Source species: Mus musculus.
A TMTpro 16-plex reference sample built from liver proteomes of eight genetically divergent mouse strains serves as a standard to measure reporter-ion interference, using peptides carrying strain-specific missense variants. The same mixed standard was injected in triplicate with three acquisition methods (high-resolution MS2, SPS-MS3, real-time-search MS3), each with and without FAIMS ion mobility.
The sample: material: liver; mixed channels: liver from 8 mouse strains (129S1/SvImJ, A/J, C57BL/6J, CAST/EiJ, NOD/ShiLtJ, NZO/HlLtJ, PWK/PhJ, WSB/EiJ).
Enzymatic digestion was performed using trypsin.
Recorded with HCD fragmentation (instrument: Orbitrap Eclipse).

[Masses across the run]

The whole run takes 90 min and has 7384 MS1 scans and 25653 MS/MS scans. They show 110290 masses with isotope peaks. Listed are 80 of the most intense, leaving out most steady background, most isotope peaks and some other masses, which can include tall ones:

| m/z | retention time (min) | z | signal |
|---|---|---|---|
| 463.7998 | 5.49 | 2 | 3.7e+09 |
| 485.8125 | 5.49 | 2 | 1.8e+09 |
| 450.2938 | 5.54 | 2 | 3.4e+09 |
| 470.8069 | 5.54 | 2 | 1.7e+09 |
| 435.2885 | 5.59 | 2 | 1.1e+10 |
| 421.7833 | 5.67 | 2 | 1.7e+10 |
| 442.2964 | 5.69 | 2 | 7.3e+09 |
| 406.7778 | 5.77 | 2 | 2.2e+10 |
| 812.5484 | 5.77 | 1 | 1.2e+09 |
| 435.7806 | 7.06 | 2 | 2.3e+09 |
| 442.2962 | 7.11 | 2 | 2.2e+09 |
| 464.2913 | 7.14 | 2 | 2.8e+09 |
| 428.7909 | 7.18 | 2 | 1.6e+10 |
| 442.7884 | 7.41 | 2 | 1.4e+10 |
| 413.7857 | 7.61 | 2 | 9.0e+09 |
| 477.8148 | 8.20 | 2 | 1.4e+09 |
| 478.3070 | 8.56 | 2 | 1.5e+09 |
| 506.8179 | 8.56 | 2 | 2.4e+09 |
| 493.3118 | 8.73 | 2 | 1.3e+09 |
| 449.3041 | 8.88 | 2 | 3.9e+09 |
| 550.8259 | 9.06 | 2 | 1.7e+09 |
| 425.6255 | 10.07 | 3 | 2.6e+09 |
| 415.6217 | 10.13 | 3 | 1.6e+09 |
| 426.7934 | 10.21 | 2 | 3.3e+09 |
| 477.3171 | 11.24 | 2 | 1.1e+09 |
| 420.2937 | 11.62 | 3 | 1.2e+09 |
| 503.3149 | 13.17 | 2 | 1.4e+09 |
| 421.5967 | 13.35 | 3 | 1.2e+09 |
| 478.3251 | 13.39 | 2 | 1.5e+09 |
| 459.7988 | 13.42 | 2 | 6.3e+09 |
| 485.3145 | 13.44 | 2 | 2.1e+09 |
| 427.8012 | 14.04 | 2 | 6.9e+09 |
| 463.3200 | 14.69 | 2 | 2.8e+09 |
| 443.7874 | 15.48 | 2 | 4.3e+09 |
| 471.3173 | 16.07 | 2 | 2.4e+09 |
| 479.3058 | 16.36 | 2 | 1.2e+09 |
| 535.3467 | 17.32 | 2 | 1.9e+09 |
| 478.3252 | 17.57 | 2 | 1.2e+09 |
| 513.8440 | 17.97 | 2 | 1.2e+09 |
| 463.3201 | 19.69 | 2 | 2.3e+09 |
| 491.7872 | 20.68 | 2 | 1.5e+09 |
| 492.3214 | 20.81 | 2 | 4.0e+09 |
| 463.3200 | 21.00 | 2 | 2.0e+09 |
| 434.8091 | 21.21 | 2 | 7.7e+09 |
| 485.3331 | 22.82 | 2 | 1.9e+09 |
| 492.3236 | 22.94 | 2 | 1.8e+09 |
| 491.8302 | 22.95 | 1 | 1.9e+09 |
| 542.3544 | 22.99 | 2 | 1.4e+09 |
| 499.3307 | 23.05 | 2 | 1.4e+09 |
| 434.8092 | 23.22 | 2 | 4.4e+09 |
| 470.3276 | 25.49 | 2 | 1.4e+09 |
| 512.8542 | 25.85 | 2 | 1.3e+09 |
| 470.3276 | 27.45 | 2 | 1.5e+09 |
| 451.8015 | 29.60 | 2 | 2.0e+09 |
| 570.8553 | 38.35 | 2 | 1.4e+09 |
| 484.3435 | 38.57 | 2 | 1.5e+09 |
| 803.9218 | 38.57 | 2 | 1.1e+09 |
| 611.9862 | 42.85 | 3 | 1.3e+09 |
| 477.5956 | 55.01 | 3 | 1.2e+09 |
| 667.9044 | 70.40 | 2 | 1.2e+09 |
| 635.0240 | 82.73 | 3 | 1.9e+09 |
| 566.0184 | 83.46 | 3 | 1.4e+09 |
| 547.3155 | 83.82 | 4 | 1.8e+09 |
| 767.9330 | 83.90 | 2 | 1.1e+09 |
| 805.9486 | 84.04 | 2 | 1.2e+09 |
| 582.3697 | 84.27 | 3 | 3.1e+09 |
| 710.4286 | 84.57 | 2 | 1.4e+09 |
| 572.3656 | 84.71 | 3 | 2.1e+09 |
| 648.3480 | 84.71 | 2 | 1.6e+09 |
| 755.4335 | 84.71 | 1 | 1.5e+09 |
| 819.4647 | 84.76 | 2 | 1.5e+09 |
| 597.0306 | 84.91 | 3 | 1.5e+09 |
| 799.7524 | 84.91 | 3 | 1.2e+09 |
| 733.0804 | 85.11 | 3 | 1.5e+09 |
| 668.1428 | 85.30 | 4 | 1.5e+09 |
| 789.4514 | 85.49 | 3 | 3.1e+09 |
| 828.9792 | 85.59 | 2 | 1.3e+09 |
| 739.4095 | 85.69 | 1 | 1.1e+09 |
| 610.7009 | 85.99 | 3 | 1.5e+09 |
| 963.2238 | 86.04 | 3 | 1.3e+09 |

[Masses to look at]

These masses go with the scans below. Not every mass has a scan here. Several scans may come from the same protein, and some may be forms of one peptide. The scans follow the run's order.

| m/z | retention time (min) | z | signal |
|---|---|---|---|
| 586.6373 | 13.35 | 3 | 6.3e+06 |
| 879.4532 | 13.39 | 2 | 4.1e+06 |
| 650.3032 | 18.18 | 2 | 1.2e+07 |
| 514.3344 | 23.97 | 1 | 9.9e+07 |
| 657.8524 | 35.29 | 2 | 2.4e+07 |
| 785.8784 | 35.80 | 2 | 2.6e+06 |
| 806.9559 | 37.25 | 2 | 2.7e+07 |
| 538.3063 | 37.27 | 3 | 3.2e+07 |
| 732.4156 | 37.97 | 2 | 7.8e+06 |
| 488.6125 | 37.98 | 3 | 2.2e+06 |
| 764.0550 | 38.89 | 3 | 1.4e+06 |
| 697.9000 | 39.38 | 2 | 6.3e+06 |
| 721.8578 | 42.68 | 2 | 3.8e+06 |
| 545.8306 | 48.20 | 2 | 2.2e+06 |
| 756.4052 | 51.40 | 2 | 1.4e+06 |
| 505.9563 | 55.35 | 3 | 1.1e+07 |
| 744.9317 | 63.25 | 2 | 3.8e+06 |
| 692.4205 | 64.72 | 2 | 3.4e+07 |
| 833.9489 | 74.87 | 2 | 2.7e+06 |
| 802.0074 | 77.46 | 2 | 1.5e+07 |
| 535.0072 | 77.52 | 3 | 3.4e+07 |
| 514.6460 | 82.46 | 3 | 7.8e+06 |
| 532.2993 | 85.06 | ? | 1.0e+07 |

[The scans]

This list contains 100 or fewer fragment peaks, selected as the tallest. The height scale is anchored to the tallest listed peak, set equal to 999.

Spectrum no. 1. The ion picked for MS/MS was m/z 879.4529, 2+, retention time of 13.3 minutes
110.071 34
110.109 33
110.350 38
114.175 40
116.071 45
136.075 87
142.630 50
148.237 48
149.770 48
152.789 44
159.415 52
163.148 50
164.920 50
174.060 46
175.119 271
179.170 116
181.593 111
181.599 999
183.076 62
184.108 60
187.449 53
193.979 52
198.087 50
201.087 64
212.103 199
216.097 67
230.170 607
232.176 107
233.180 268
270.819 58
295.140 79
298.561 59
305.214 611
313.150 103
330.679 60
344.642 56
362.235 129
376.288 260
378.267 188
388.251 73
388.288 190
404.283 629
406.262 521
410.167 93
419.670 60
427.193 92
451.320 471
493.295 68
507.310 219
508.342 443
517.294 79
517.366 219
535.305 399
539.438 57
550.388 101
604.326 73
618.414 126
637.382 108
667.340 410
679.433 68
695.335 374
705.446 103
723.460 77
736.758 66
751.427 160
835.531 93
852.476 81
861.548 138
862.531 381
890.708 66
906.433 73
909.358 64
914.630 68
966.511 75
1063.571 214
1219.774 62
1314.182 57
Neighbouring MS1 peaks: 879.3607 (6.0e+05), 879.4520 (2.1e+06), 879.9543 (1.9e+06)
Assignments: y1+ +K(+304.21) (451.320), y2+ +G (508.342), y3+ +E (637.382), y4+ +N (751.427), y5+ +T (852.476), y6+ +N (966.511), y7+ +P (1063.571), b1+ +(+304.21)-T (406.262), b2+ +E (535.305), b3+ +C(+57.02) (695.335), b5+ +PN (906.433), b2-H2O+ (517.294), a1+ (378.267), a2+ (507.310), a3+ (667.340), internal-PNT-H2O (295.140), internal-PNT (313.150), internal-PNTN (427.193), whole tag (305.214)
Suggested sequence: (+304.21)-TEC(+57.02)PNTNEGK(+304.21) (confidence 99%)
From: MICOS complex subunit Mic60 (Immt, Q8CAQ8)

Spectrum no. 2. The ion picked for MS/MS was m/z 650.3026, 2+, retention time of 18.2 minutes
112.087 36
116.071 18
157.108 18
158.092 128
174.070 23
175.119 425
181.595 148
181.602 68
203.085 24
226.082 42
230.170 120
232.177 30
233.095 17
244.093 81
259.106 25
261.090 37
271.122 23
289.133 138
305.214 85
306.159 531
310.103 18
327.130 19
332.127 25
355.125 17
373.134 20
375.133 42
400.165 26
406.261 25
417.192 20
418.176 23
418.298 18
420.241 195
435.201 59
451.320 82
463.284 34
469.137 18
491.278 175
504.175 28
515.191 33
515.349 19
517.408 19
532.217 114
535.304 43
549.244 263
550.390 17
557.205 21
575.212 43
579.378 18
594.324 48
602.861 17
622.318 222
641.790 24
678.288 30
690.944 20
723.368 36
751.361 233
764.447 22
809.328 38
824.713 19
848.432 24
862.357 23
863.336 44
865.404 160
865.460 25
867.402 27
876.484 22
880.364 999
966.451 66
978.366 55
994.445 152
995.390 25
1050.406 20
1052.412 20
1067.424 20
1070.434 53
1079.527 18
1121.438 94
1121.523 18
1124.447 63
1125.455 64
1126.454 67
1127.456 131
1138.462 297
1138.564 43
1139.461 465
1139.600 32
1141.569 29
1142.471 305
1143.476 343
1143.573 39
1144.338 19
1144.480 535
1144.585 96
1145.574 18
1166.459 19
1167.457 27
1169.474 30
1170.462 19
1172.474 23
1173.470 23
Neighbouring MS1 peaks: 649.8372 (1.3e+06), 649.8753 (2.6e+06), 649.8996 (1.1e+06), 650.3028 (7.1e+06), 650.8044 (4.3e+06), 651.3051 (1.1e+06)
Assignments: y1+ +R (175.119), y2+ +M (306.159), y3+ +E (435.201), y4+ +N (549.244), y5+ +E (678.288), y6+ +M (809.328), y7+ +A (880.364), b1+ +(+304.21)-D (420.241), b2+ +A (491.278), b3+ +M (622.318), b4+ +E (751.361), b5+ +N (865.404), b6+ +E (994.445), y1-H2O+ (157.108), y1-NH3+ (158.092), y2-NH3+ (289.133), y3-H2O+ (417.192), y3-NH3+ (418.176), y4-NH3+ (532.217), y7-H2O+ (862.357), y7-NH3+ (863.336), a2+ (463.284), a3+ (594.324), a4+ (723.368), a6+ (966.451), prec-NH3++ (641.790), internal-AM (203.085), internal-EN-H2O (226.082), internal-ME-CO (233.095), internal-EN (244.093), internal-ME (261.090), internal-AME (332.127), internal-ENE-H2O (355.125), internal-ENE (373.134), internal-MEN (375.133), internal-MENE (504.175), immonium R-NH3 (112.087), whole tag (305.214)
Suggested sequence: (+304.21)-DAMENEMR (confidence 99%)
From: MICOS complex subunit Mic60 (Immt, Q8CAQ8)

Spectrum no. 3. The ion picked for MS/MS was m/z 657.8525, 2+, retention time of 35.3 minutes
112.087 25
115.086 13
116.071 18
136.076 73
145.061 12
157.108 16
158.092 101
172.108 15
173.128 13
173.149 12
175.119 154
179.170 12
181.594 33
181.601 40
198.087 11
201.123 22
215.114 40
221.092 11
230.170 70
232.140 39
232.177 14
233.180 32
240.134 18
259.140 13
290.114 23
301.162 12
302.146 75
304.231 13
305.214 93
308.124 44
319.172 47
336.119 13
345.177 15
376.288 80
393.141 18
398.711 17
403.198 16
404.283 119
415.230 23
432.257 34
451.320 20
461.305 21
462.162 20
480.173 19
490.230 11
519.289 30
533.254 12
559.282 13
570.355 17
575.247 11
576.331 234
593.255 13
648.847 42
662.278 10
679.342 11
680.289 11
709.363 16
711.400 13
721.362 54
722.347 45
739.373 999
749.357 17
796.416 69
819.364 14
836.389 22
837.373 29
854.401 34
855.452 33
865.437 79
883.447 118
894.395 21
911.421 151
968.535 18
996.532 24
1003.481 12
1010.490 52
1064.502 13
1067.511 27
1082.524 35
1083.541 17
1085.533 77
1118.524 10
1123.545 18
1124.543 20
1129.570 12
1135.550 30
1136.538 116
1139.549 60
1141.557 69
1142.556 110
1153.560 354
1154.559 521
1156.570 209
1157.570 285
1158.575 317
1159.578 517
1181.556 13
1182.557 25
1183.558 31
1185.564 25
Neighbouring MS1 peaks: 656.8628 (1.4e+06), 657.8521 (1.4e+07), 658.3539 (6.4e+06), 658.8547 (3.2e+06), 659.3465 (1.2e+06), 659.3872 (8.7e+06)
Assignments: y1+ +R (175.119), y2+ +G (232.140), y3+ +S (319.172), y4+ +L (432.257), y5+ +S (519.289), y7+ +YG (739.373), y8+ +D (854.401), y9+ +G (911.421), b1+ +(+304.21)-V (404.283), b2+ +G (461.305), b3+ +D (576.331), b5+ +YG (796.416), b6+ +S (883.447), b7+ +L (996.532), y1-H2O+ (157.108), y1-NH3+ (158.092), y2-NH3+ (215.114), y3-H2O+ (301.162), y3-NH3+ (302.146), y4-NH3+ (415.230), y6-NH3+ (559.282), y7-H2O+ (721.362), y7-NH3+ (722.347), y8-H2O+ (836.389), y8-NH3+ (837.373), y9-NH3+ (894.395), b6-H2O+ (865.437), a1+ (376.288), a6+ (855.452), a7+ (968.535), prec-H2O++ (648.847), internal-GS (145.061), internal-SL-CO (173.128), internal-SL (201.123), internal-YG (221.092), internal-YGS-H2O (290.114), internal-YGS (308.124), internal-GDY (336.119), internal-GSLS (345.177), internal-GDYG (393.141), immonium R-NH3 (112.087), immonium Y (136.076), whole tag (305.214)
Suggested sequence: (+304.21)-VGDYGSLSGR (confidence 99%)
From: Cathepsin Z (Ctsz, Q9WUU7)

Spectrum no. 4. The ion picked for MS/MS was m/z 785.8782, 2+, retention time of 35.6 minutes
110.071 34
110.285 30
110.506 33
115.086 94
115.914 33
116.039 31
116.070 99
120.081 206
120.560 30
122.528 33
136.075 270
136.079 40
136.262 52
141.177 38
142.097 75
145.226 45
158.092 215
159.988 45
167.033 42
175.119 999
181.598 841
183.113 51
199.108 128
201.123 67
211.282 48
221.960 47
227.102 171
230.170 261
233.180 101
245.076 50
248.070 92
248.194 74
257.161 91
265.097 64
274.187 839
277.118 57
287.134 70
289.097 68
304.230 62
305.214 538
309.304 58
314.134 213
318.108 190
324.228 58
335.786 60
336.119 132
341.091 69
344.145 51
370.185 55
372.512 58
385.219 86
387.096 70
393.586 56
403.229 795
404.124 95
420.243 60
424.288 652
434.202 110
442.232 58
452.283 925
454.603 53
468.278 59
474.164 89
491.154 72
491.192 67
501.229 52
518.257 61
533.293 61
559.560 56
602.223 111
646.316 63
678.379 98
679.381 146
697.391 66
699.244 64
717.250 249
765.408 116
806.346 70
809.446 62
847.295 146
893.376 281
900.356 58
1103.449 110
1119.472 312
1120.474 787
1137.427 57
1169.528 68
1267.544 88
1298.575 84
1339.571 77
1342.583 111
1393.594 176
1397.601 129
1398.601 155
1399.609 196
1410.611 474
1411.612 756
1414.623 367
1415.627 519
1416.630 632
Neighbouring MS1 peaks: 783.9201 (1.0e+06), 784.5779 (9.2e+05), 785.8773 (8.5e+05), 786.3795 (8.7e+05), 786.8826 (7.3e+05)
Assignments: y1+ +R (175.119), y2+ +V (274.187), y3+ +E (403.229), y4+ +D (518.257), y5+ +Q (646.316), y6+ +C(+57.02) (806.346), y7+ +S (893.376), y9+ +PE (1119.472), b1+ +(+304.21)-F (452.283), b3+ +PE (678.379), b4+ +S (765.408), y1-NH3+ (158.092), y2-NH3+ (257.161), y3-H2O+ (385.219), y4-NH3+ (501.229), a1+ (424.288), internal-PES (314.134), internal-DEV (344.145), internal-C(+57.02)QD (404.124), internal-PESC(+57.02) (474.164), internal-SC(+57.02)QD (491.154), internal-PESC(+57.02)Q (602.223), internal-PESC(+57.02)QD (717.250), immonium F (120.081), whole tag (305.214)
Suggested sequence: (+304.21)-FPESC(+57.02)QDEVR (confidence 99%)
From: Clustered mitochondria protein homolog (Cluh, Q5SW19)

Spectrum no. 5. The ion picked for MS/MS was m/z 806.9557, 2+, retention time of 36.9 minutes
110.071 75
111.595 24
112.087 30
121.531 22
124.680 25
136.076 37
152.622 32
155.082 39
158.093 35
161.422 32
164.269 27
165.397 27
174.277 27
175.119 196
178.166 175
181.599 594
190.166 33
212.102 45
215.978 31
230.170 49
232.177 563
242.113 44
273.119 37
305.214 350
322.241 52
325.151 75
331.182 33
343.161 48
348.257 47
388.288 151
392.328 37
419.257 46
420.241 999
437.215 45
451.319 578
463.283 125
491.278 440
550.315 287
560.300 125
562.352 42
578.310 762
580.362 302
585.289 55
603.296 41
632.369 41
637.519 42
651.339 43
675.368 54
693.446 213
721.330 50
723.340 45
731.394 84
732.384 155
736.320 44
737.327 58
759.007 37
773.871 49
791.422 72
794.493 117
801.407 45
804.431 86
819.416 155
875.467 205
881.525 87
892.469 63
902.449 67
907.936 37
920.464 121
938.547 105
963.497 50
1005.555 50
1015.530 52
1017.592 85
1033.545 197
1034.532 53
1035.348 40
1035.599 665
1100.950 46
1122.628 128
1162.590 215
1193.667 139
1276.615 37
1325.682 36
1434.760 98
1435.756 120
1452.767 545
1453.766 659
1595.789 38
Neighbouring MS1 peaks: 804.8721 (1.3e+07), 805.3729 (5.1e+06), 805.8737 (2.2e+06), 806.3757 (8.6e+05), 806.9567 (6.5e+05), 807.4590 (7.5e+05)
Assignments: y1+ +K(+304.21) (451.319), y2+ +E (580.362), y3+ +L (693.446), y4+ +T (794.493), y5+ +S (881.525), y6+ +G (938.547), y7+ +P (1035.599), y8+ +S (1122.628), y9+ +A (1193.667), b1+ +(+304.21)-D (420.241), b2+ +A (491.278), b3+ +S (578.310), b4+ +P (675.368), b5+ +G (732.384), b6+ +S (819.416), b7+ +T (920.464), b8+ +L (1033.545), b9+ +E (1162.590), y2-H2O+ (562.352), y7-H2O+ (1017.592), b3-H2O+ (560.300), b6-H2O+ (801.407), b7-H2O+ (902.449), b8-H2O+ (1015.530), a2+ (463.283), a3+ (550.315), a6+ (791.422), a7+ (892.469), a8+ (1005.555), internal-PG (155.082), internal-SPG (242.113), internal-PGST (343.161), internal-PGSTLE (585.289), whole tag (305.214)
Suggested sequence: (+304.21)-DASPGSTLEK(+304.21) (confidence 99%)
From: a variant or close relative of Hydroxymethylglutaryl-CoA synthase, mitochondrial (Hmgcs2, P54869)

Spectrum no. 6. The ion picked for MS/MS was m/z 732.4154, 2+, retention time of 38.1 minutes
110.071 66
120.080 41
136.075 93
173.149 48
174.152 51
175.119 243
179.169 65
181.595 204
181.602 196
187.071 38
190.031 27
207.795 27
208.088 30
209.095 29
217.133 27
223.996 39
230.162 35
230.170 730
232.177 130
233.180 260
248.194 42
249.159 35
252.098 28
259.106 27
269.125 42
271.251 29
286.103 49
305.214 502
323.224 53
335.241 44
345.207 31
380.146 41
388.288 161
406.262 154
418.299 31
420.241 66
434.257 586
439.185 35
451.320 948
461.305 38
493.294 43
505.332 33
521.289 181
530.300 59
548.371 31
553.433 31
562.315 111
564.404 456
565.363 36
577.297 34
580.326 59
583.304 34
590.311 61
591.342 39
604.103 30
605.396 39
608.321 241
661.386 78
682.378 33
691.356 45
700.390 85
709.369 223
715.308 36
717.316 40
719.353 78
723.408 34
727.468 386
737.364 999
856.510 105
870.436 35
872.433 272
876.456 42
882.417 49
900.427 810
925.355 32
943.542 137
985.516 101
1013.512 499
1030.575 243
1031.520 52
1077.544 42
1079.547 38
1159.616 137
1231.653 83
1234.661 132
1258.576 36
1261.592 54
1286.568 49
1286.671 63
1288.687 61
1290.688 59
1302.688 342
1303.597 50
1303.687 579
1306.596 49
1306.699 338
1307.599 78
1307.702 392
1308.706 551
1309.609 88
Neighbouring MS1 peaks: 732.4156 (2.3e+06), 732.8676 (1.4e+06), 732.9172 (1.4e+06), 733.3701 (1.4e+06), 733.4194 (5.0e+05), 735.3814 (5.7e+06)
Assignments: y1+ +K(+304.21) (451.320), y2+ +L (564.404), y3+ +Y (727.468), y4+ +E (856.510), y5+ +S (943.542), y6+ +S (1030.575), b1+ +(+304.21)-E (434.257), b2+ +S (521.289), b3+ +S (608.321), b4+ +E (737.364), b5+ +Y (900.427), b6+ +L (1013.512), y4-NH3++ (420.241), b3-H2O+ (590.311), b4-H2O+ (719.353), b5-H2O+ (882.417), a1+ (406.262), a2+ (493.294), a3+ (580.326), a4+ (709.369), a5+ (872.433), a6+ (985.516), prec-H2O++ (723.408), internal-SEY (380.146), immonium Y (136.075), whole tag (305.214)
Suggested sequence: (+304.21)-ESSEYLK(+304.21) (confidence 99%)
From: Clustered mitochondria protein homolog (Cluh, Q5SW19)

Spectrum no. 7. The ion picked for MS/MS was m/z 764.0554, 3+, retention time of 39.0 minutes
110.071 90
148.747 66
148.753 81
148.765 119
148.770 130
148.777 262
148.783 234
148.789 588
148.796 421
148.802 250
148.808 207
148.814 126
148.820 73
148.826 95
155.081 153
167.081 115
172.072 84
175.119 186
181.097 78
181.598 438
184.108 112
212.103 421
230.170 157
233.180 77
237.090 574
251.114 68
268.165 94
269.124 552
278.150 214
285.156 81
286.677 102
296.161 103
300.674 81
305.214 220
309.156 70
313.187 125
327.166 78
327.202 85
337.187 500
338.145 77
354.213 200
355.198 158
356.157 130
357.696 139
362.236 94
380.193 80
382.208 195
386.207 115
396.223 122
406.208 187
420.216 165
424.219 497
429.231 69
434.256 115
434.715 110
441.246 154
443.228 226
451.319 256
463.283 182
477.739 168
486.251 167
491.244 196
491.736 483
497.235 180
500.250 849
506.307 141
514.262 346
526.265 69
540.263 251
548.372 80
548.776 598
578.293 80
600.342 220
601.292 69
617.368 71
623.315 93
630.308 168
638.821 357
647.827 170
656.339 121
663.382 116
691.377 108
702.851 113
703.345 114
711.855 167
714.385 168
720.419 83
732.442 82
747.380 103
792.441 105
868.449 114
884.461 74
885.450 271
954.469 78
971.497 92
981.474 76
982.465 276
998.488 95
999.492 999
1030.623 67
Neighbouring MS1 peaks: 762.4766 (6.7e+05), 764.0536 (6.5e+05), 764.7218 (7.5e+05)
Assignments: y5+ (514.262), y6+ +S (601.292), y9+ +PGL (868.449), b1+ +(+304.21)-G (362.236), b2+ +T (463.283), b3+ +H (600.342), b3++ (300.674), b4+ +N (714.385), b4++ (357.696), b5++ +G (386.207), b6+ +N (885.450), b6++ (443.228), b7+ +N (999.492), b7++ (500.250), b8++ +P (548.776), b10++ +PT (647.827), b11++ +Q (711.855), y3-H2O+ (285.156), y5-NH3+ (497.235), b6-NH3++ (434.715), b7-H2O+ (981.474), b7-NH3+ (982.465), b7-H2O++ (491.244), b7-NH3++ (491.736), b8-NH3++ (540.263), b10-H2O++ (638.821), b11-H2O++ (702.851), b11-NH3++ (703.345), a7+ (971.497), internal-PGL (268.165), internal-PNG (269.124), internal-PPT-H2O (278.150), internal-PPT (296.161), internal-NPP (309.156), internal-PTQ (327.166), internal-PGLS (355.198), internal-SPNG (356.157), internal-PNGL (382.208), internal-QPGL (396.223), internal-PPTQ (424.219), internal-PPTQPG (578.293), immonium H (110.071), whole tag (305.214)
Suggested sequence: (+304.21)-GTHNGNNPPTQPGLSPNGLN (confidence 95%)
From: Hepatic sodium/bile acid cotransporter (Slc10a1, O08705)

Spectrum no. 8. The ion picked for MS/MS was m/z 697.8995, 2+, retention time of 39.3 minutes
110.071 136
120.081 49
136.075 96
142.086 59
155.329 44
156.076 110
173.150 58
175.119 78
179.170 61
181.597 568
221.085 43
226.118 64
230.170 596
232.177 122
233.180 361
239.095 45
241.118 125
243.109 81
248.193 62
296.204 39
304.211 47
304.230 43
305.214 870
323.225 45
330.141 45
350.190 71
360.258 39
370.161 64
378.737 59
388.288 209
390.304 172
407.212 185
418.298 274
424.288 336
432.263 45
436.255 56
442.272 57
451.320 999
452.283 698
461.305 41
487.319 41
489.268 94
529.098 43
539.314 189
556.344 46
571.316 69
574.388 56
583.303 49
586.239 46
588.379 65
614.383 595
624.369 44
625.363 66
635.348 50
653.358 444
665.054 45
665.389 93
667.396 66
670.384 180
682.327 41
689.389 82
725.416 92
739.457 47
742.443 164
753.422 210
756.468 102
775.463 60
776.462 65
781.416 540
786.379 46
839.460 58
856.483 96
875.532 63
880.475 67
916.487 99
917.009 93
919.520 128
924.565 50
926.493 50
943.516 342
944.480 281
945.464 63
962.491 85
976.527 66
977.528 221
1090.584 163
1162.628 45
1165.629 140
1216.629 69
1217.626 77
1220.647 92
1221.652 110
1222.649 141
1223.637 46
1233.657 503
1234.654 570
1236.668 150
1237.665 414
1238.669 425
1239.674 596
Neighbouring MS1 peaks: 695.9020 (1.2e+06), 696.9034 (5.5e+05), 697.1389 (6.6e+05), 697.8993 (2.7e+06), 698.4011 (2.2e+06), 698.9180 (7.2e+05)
Assignments: y1+ +K(+304.21) (451.320), y2+ +Y (614.383), y4+ +GA (742.443), b3+ +(+304.21)-NYA (653.358), b5+ +GA (781.416), b6+ +Y (944.480), y4-NH3+ (725.416), b3-H2O+ (635.348), a3+ (625.363), a5+ (753.422), a6+ (916.487), prec-NH3++ (689.389), immonium Y (136.075), whole tag (305.214)
Suggested sequence: (+304.21)-NYAGAYK(+304.21) (confidence 70%); or none of these (confidence 30%)
From: Thiosulfate sulfurtransferase (rhodanese)-like domain containing 1 (Tstd1, E9PY03), if the peptide is right

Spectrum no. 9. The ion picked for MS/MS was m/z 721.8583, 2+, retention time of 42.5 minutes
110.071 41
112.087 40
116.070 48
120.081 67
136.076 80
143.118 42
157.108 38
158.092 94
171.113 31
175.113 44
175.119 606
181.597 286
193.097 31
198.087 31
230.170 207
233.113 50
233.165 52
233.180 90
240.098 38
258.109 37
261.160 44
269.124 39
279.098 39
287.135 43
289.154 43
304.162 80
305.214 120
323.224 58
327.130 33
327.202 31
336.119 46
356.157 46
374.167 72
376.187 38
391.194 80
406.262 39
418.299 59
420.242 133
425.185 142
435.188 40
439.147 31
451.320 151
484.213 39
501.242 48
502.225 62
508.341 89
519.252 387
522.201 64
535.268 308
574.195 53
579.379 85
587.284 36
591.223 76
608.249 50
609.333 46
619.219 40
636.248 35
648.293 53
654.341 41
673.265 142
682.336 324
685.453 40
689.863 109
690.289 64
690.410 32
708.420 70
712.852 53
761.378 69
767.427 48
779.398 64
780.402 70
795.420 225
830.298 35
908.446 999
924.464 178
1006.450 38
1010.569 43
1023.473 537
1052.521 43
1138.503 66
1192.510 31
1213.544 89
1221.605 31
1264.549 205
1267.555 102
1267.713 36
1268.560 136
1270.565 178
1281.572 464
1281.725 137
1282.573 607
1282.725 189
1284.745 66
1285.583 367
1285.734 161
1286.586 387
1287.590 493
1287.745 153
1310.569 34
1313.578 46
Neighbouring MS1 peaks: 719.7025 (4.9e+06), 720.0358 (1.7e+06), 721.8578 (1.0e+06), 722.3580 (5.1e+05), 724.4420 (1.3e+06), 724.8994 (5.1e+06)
Assignments: y1+ +R (175.119), y2+ +E (304.162), y3+ +S (391.194), y4+ +Q (519.252), y5+ +E (648.293), y6+ +L (761.378), y7+ +F (908.446), y8+ +D (1023.473), b1+ +(+304.21)-D (420.242), b2+ +D (535.268), b3+ +F (682.336), b4+ +L (795.420), b5+ +E (924.464), b6+ +Q (1052.521), y1-H2O+ (157.108), y1-NH3+ (158.092), y2-NH3+ (287.135), y3-NH3+ (374.167), y4-H2O+ (501.242), y4-NH3+ (502.225), y8-NH3+ (1006.450), a3+ (654.341), a4+ (767.427), prec-H2O++ (712.852), internal-DFL (376.187), immonium R-NH3 (112.087), immonium F (120.081), whole tag (305.214)
Suggested sequence: (+304.21)-DDFLEQSER (confidence 99%)
From: Alpha-2-antiplasmin (Serpinf2, Q61247)

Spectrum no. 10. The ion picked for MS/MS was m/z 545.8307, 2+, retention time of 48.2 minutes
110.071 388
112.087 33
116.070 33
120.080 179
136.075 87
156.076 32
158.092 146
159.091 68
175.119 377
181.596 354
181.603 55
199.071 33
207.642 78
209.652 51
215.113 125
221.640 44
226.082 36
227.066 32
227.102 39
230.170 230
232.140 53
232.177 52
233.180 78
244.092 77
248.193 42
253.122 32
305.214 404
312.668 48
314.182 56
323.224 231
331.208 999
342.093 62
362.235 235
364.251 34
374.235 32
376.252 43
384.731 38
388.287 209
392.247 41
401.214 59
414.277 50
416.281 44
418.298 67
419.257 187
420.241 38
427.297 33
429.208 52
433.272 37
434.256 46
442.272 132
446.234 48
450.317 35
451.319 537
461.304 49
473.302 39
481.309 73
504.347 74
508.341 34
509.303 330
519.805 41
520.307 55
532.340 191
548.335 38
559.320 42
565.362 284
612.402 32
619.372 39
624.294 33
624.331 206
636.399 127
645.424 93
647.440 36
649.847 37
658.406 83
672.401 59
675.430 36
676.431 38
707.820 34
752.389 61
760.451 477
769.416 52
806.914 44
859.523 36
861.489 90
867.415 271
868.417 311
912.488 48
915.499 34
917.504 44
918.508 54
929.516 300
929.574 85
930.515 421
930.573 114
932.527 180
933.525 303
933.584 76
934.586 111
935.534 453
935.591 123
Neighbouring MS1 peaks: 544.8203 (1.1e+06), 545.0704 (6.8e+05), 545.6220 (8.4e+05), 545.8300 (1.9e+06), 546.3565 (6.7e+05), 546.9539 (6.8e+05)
Assignments: y1+ +R (175.119), y2+ +G (232.140), y3+ +V (331.208), y4+ +D (446.234), y5+ +I (559.320), y6+ +I (672.401), b1+ +(+304.21)-N (419.257), b2+ +I (532.340), b3+ +I (645.424), b4+ +D (760.451), b5+ +V (859.523), y1-NH3+ (158.092), y2-NH3+ (215.113), y3-NH3+ (314.182), y4-NH3+ (429.208), a2+ (504.347), immonium R-NH3 (112.087), whole tag (305.214)
Suggested sequence: (+304.21)-NIIDVGR (confidence 99%)
From: Magnesium-dependent phosphatase 1 (Mdp1, Q9D967)

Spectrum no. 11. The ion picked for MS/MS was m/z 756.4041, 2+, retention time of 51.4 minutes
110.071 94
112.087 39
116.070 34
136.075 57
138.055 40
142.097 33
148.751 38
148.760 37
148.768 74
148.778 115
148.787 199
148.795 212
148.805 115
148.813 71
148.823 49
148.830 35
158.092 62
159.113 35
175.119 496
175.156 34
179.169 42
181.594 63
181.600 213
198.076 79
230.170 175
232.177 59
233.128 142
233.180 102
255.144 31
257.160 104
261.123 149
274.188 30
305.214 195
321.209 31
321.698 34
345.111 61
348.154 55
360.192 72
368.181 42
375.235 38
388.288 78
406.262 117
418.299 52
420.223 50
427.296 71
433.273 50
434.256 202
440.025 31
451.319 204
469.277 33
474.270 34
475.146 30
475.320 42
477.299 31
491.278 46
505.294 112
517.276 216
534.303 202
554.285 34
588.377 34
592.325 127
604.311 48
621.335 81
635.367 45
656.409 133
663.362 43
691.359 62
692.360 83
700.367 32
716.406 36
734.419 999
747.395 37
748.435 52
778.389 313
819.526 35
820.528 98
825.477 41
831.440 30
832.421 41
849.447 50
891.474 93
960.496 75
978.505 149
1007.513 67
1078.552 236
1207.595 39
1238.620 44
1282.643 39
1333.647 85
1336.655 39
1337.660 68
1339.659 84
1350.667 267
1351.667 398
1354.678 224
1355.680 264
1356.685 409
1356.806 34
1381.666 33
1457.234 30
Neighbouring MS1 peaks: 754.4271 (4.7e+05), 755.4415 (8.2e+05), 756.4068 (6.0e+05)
Assignments: y1+ +R (175.119), y2+ +V (274.188), y4+ +PY (534.303), y5+ +S (621.335), y6+ +L (734.419), y7+ +D (849.447), y9+ +SA (1007.513), y10+ +A (1078.552), b1+ +(+304.21)-E (434.256), b2+ +A (505.294), b3+ +S (592.325), b4+ +A (663.362), b5+ +D (778.389), b6+ +L (891.474), b7+ +S (978.505), b9+ +PY (1238.620), y1-NH3+ (158.092), y2-NH3+ (257.160), y3-NH3+ (420.223), y4-NH3+ (517.276), y5-NH3+ (604.311), y6-H2O+ (716.406), y7-H2O+ (831.440), y7-NH3+ (832.421), b7-H2O+ (960.496), a1+ (406.262), a2+ (477.299), a4+ (635.367), prec-H2O++ (747.395), internal-PY-CO (233.128), internal-PY (261.123), internal-SPY (348.154), internal-PYV (360.192), immonium R-NH3 (112.087), immonium Y (136.075), whole tag (305.214)
Suggested sequence: (+304.21)-EASADLSPYVR (confidence 99%)
From: AP-3 complex subunit beta-1 (Ap3b1, Q9Z1T1)

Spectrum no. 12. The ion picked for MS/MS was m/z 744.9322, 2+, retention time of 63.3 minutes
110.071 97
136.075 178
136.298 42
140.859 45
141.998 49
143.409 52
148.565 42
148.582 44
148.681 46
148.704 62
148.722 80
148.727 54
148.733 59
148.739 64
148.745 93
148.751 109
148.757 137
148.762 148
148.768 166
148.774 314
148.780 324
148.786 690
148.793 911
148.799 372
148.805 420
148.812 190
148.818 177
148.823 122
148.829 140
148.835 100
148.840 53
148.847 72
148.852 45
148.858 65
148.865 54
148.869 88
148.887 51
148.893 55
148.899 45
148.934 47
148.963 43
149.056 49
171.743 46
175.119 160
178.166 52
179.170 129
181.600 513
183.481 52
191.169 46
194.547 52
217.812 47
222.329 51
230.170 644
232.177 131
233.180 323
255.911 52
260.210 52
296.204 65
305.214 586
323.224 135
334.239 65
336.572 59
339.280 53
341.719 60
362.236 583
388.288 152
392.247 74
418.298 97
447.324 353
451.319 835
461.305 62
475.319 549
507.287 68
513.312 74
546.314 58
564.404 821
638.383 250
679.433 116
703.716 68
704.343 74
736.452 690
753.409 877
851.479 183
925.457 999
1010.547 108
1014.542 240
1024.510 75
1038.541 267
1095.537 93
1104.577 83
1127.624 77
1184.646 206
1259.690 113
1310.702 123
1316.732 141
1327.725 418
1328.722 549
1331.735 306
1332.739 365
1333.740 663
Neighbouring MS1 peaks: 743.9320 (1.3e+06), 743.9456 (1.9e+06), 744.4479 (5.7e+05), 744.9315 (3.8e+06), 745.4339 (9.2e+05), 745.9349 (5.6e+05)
Assignments: y1+ +K(+304.21) (451.319), y2+ +L (564.404), y3+ +D (679.433), y4+ +G (736.452), y5+ +D (851.479), y6+ +Y (1014.542), y7+ +I (1127.624), b1+ +(+304.21)-G (362.236), b2+ +I (475.319), b3+ +Y (638.383), b4+ +D (753.409), b6+ +GD (925.457), b7+ +L (1038.541), a1+ (334.239), a2+ (447.324), a7+ (1010.547), immonium Y (136.075), whole tag (305.214)
Suggested sequence: (+304.21)-GIYDGDLK(+304.21) (confidence 99%)
From: Hepatic sodium/bile acid cotransporter (Slc10a1, O08705)

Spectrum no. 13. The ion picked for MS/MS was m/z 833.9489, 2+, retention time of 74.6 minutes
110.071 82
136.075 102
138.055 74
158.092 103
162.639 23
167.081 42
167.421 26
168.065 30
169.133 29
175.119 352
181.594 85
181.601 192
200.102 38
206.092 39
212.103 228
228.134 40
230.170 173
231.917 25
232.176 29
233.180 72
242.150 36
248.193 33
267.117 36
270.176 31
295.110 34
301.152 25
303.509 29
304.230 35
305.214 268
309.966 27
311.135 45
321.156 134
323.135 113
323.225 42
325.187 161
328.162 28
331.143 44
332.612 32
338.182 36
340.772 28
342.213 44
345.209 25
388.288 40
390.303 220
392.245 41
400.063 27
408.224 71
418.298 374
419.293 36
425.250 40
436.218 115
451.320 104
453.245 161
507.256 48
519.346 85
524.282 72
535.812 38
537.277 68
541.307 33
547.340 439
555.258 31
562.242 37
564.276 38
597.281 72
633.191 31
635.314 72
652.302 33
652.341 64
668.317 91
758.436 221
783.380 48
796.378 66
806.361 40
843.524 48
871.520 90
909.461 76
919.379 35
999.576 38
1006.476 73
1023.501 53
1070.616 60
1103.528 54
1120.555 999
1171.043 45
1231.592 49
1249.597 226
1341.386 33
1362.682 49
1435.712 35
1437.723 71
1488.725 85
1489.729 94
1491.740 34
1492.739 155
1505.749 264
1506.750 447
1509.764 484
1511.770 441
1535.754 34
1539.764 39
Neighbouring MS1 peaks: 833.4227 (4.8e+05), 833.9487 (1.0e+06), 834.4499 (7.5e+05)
Assignments: y1+ +R (175.119), y2+ +Y (338.182), y4+ +QM (597.281), y5+ +A (668.317), y6+ +Q (796.378), y7+ +L (909.461), y8+ +N (1023.501), y9+ +P (1120.555), y10+ +E (1249.597), b1+ +(+304.21)-L (418.298), b2+ +E (547.340), b4+ +PN (758.436), b5+ +L (871.520), b6+ +Q (999.576), b7+ +A (1070.616), y1-NH3+ (158.092), y2-NH3+ (321.156), y8-NH3+ (1006.476), y9-NH3+ (1103.528), y10-H2O+ (1231.592), a1+ (390.303), a2+ (519.346), a5+ (843.524), internal-PNL (325.187), internal-QAQ (328.162), internal-AQM (331.143), internal-PNLQ (453.245), internal-PNLQA (524.282), internal-PNLQAQ (652.341), immonium Y (136.075), whole tag (305.214)
Suggested sequence: (+304.21)-LEPNLQAQMYR (confidence 99%)
From: AP-2 complex subunit alpha-2 (Ap2a2, P17427)

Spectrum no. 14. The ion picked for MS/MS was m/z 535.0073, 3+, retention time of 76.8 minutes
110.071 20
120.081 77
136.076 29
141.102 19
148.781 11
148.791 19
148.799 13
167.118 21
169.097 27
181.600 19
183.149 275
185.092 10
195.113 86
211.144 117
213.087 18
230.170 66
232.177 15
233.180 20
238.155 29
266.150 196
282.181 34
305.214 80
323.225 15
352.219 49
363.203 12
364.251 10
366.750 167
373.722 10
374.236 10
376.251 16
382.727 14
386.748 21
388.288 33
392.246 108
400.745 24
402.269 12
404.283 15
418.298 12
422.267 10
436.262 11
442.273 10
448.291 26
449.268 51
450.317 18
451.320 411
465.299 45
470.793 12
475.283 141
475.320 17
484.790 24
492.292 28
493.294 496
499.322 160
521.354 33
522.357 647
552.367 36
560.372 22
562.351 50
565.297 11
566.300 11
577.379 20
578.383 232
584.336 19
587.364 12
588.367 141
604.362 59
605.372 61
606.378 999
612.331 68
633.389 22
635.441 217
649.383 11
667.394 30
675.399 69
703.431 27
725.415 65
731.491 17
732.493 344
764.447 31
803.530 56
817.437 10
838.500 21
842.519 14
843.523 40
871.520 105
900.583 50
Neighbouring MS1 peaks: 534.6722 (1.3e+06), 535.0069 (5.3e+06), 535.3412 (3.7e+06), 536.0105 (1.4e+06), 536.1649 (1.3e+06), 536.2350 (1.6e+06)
Assignments: y1+ +K(+304.21) (451.320), y2+ +A (522.357), y3+ +L (635.441), y4+ +P (732.493), y4++ (366.750), y5+ +A (803.530), y5++ (402.269), y6+ +P (900.583), y7++ +P (499.322), b1+ +(+304.21)-S (392.246), b2+ +T (493.294), b3+ +I (606.378), b4+ +P (703.431), b6+ +PA (871.520), b2-H2O+ (475.283), b3-H2O+ (588.367), a1+ (364.251), a2+ (465.299), a3+ (578.383), a6+ (843.523), internal-PA-CO (141.102), internal-PP-CO (167.118), internal-PA (169.097), internal-IP-CO (183.149), internal-PP (195.113), internal-IP (211.144), internal-PPA (266.150), internal-APL (282.181), internal-PPAP (363.203), whole tag (305.214)
Suggested sequence: (+304.21)-STIPPAPLAK(+304.21) (confidence 99%)
From: Hydroxymethylglutaryl-CoA synthase, mitochondrial (Hmgcs2, P54869)

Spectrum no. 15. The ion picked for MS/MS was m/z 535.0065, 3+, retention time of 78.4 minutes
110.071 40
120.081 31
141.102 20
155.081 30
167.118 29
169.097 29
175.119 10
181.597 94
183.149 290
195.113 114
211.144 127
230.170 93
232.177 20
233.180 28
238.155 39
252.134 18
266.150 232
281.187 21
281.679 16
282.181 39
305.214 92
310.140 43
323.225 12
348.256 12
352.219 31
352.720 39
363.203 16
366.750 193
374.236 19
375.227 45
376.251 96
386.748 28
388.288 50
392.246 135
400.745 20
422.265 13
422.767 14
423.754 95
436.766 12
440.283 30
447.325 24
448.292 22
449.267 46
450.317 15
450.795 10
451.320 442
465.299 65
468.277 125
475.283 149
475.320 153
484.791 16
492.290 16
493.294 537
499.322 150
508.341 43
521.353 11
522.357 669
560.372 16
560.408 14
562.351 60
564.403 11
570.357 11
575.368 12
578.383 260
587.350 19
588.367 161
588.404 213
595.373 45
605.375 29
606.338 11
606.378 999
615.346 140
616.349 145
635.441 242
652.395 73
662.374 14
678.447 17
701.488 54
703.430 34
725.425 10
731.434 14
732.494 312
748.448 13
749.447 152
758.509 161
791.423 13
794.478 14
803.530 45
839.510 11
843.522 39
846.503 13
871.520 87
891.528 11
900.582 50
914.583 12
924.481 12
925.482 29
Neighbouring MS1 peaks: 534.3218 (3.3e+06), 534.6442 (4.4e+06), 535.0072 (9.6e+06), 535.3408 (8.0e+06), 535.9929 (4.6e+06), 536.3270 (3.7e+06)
Same precursor as scan 14, but 2 min later. Shared peaks include scan 14's y1+, y2+, y3+, y4+, y4++, y5+, y6+ and y7++.
Assignments: y1+ +K(+304.21) (451.320), y2+ +A (522.357), y3+ +L (635.441), y4+ +P (732.494), y4++ (366.750), y5+ +A (803.530), y6+ +P (900.582), y6++ (450.795), y7++ +P (499.322), b1+ +(+304.21)-S (392.246), b2+ +T (493.294), b3+ +I (606.378), b4+ +P (703.430), b6+ +PA (871.520), b2-H2O+ (475.283), b3-H2O+ (588.367), a2+ (465.299), a3+ (578.383), a6+ (843.522), internal-PA-CO (141.102), internal-PP-CO (167.118), internal-PA (169.097), internal-IP-CO (183.149), internal-PP (195.113), internal-IP (211.144), internal-PPA (266.150), internal-APL (282.181), internal-PPAP (363.203), whole tag (305.214)
Suggested sequence: (+304.21)-STIPPAPLAK(+304.21) (confidence 99%)
From: Hydroxymethylglutaryl-CoA synthase, mitochondrial (Hmgcs2, P54869)

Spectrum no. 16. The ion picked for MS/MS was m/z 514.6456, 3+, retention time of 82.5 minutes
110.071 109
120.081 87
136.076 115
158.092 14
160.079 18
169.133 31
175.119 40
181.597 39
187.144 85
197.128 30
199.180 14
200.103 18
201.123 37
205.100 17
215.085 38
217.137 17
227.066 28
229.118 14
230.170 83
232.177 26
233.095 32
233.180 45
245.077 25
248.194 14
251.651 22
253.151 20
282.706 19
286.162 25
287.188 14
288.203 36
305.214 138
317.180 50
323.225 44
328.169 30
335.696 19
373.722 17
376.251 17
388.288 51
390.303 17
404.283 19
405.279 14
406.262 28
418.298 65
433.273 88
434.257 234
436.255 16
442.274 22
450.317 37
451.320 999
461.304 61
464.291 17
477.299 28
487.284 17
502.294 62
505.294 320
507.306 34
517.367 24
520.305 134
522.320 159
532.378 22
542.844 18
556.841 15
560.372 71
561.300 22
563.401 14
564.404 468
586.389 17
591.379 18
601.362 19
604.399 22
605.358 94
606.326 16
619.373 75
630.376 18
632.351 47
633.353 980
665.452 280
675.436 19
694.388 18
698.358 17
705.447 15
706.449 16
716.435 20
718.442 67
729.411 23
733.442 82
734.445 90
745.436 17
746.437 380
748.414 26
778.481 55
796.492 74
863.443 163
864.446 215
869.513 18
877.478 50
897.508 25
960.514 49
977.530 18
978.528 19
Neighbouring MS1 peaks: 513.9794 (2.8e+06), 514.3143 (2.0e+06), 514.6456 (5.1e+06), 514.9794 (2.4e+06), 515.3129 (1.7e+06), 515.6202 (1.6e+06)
Assignments: y1+ +K(+304.21) (451.320), y2+ +L (564.404), y2++ (282.706), y3+ +T (665.452), y4+ +M (796.492), b1+ +(+304.21)-E (434.257), b2+ +A (505.294), b3+ +Q (633.353), b4+ +L (746.437), b5+ +M (877.478), b6+ +T (978.528), y4-H2O+ (778.481), b2-H2O+ (487.284), b4-NH3+ (729.411), b6-H2O+ (960.514), a1+ (406.262), a2+ (477.299), a3+ (605.358), a4+ (718.442), internal-AQ (200.103), internal-MT-CO (205.100), internal-MT-H2O (215.085), internal-MT (233.095), whole tag (305.214)
Suggested sequence: (+304.21)-EAQLMTLK(+304.21) (confidence 99%)
From: Glycerol-3-phosphate dehydrogenase, mitochondrial (Gpd2, Q64521)

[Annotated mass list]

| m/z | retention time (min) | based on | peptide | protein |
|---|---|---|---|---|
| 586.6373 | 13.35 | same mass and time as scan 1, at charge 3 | (+304.21)-TEC(+57.02)PNTNEGK(+304.21) | Immt |
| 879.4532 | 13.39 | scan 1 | (+304.21)-TEC(+57.02)PNTNEGK(+304.21) | Immt |
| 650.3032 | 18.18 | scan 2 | (+304.21)-DAMENEMR | Immt |
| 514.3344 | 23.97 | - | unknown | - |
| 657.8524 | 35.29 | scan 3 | (+304.21)-VGDYGSLSGR | Ctsz |
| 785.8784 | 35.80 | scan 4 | (+304.21)-FPESC(+57.02)QDEVR | Cluh |
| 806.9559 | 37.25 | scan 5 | (+304.21)-DASPGSTLEK(+304.21) | a variant or close relative of Hmgcs2 |
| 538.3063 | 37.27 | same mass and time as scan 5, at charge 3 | (+304.21)-DASPGSTLEK(+304.21) | a variant or close relative of Hmgcs2 |
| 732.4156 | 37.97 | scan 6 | (+304.21)-ESSEYLK(+304.21) | Cluh |
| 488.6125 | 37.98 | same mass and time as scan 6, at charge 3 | (+304.21)-ESSEYLK(+304.21) | Cluh |
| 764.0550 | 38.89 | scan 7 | (+304.21)-GTHNGNNPPTQPGLSPNGLN | Slc10a1 |
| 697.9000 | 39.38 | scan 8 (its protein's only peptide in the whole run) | (+304.21)-NYAGAYK(+304.21) (uncertain) | Tstd1, if the peptide is right (rests on one peptide) |
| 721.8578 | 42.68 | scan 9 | (+304.21)-DDFLEQSER | Serpinf2 |
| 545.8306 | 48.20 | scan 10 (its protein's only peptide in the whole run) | (+304.21)-NIIDVGR | Mdp1 (rests on one peptide) |
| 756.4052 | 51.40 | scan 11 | (+304.21)-EASADLSPYVR | Ap3b1 |
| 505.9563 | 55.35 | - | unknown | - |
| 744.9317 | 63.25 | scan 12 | (+304.21)-GIYDGDLK(+304.21) | Slc10a1 |
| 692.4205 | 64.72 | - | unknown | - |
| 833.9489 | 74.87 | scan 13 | (+304.21)-LEPNLQAQMYR | Ap2a2 |
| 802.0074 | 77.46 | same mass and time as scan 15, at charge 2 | (+304.21)-STIPPAPLAK(+304.21) | Hmgcs2 |
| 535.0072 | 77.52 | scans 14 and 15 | (+304.21)-STIPPAPLAK(+304.21) | Hmgcs2 |
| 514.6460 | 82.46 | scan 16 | (+304.21)-EAQLMTLK(+304.21) | Gpd2 |
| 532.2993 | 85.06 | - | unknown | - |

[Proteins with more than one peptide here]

- Scans 1 and 2: 2 peptides of MICOS complex subunit Mic60 (Immt, Q8CAQ8). These scans cover residues 170-179 and 472-479 of its 757 residues.
- Scans 4 and 6: 2 peptides of Clustered mitochondria protein homolog (Cluh, Q5SW19). These scans cover residues 730-739 and 1191-1197 of its 1315 residues.
- Scans 5, 14 and 15: 2 peptides of Hydroxymethylglutaryl-CoA synthase, mitochondrial (Hmgcs2, P54869) or of its close relatives.
- Scans 7 and 12: 2 peptides of Hepatic sodium/bile acid cotransporter (Slc10a1, O08705). These scans cover residues 144-151 and 337-356 of its 362 residues.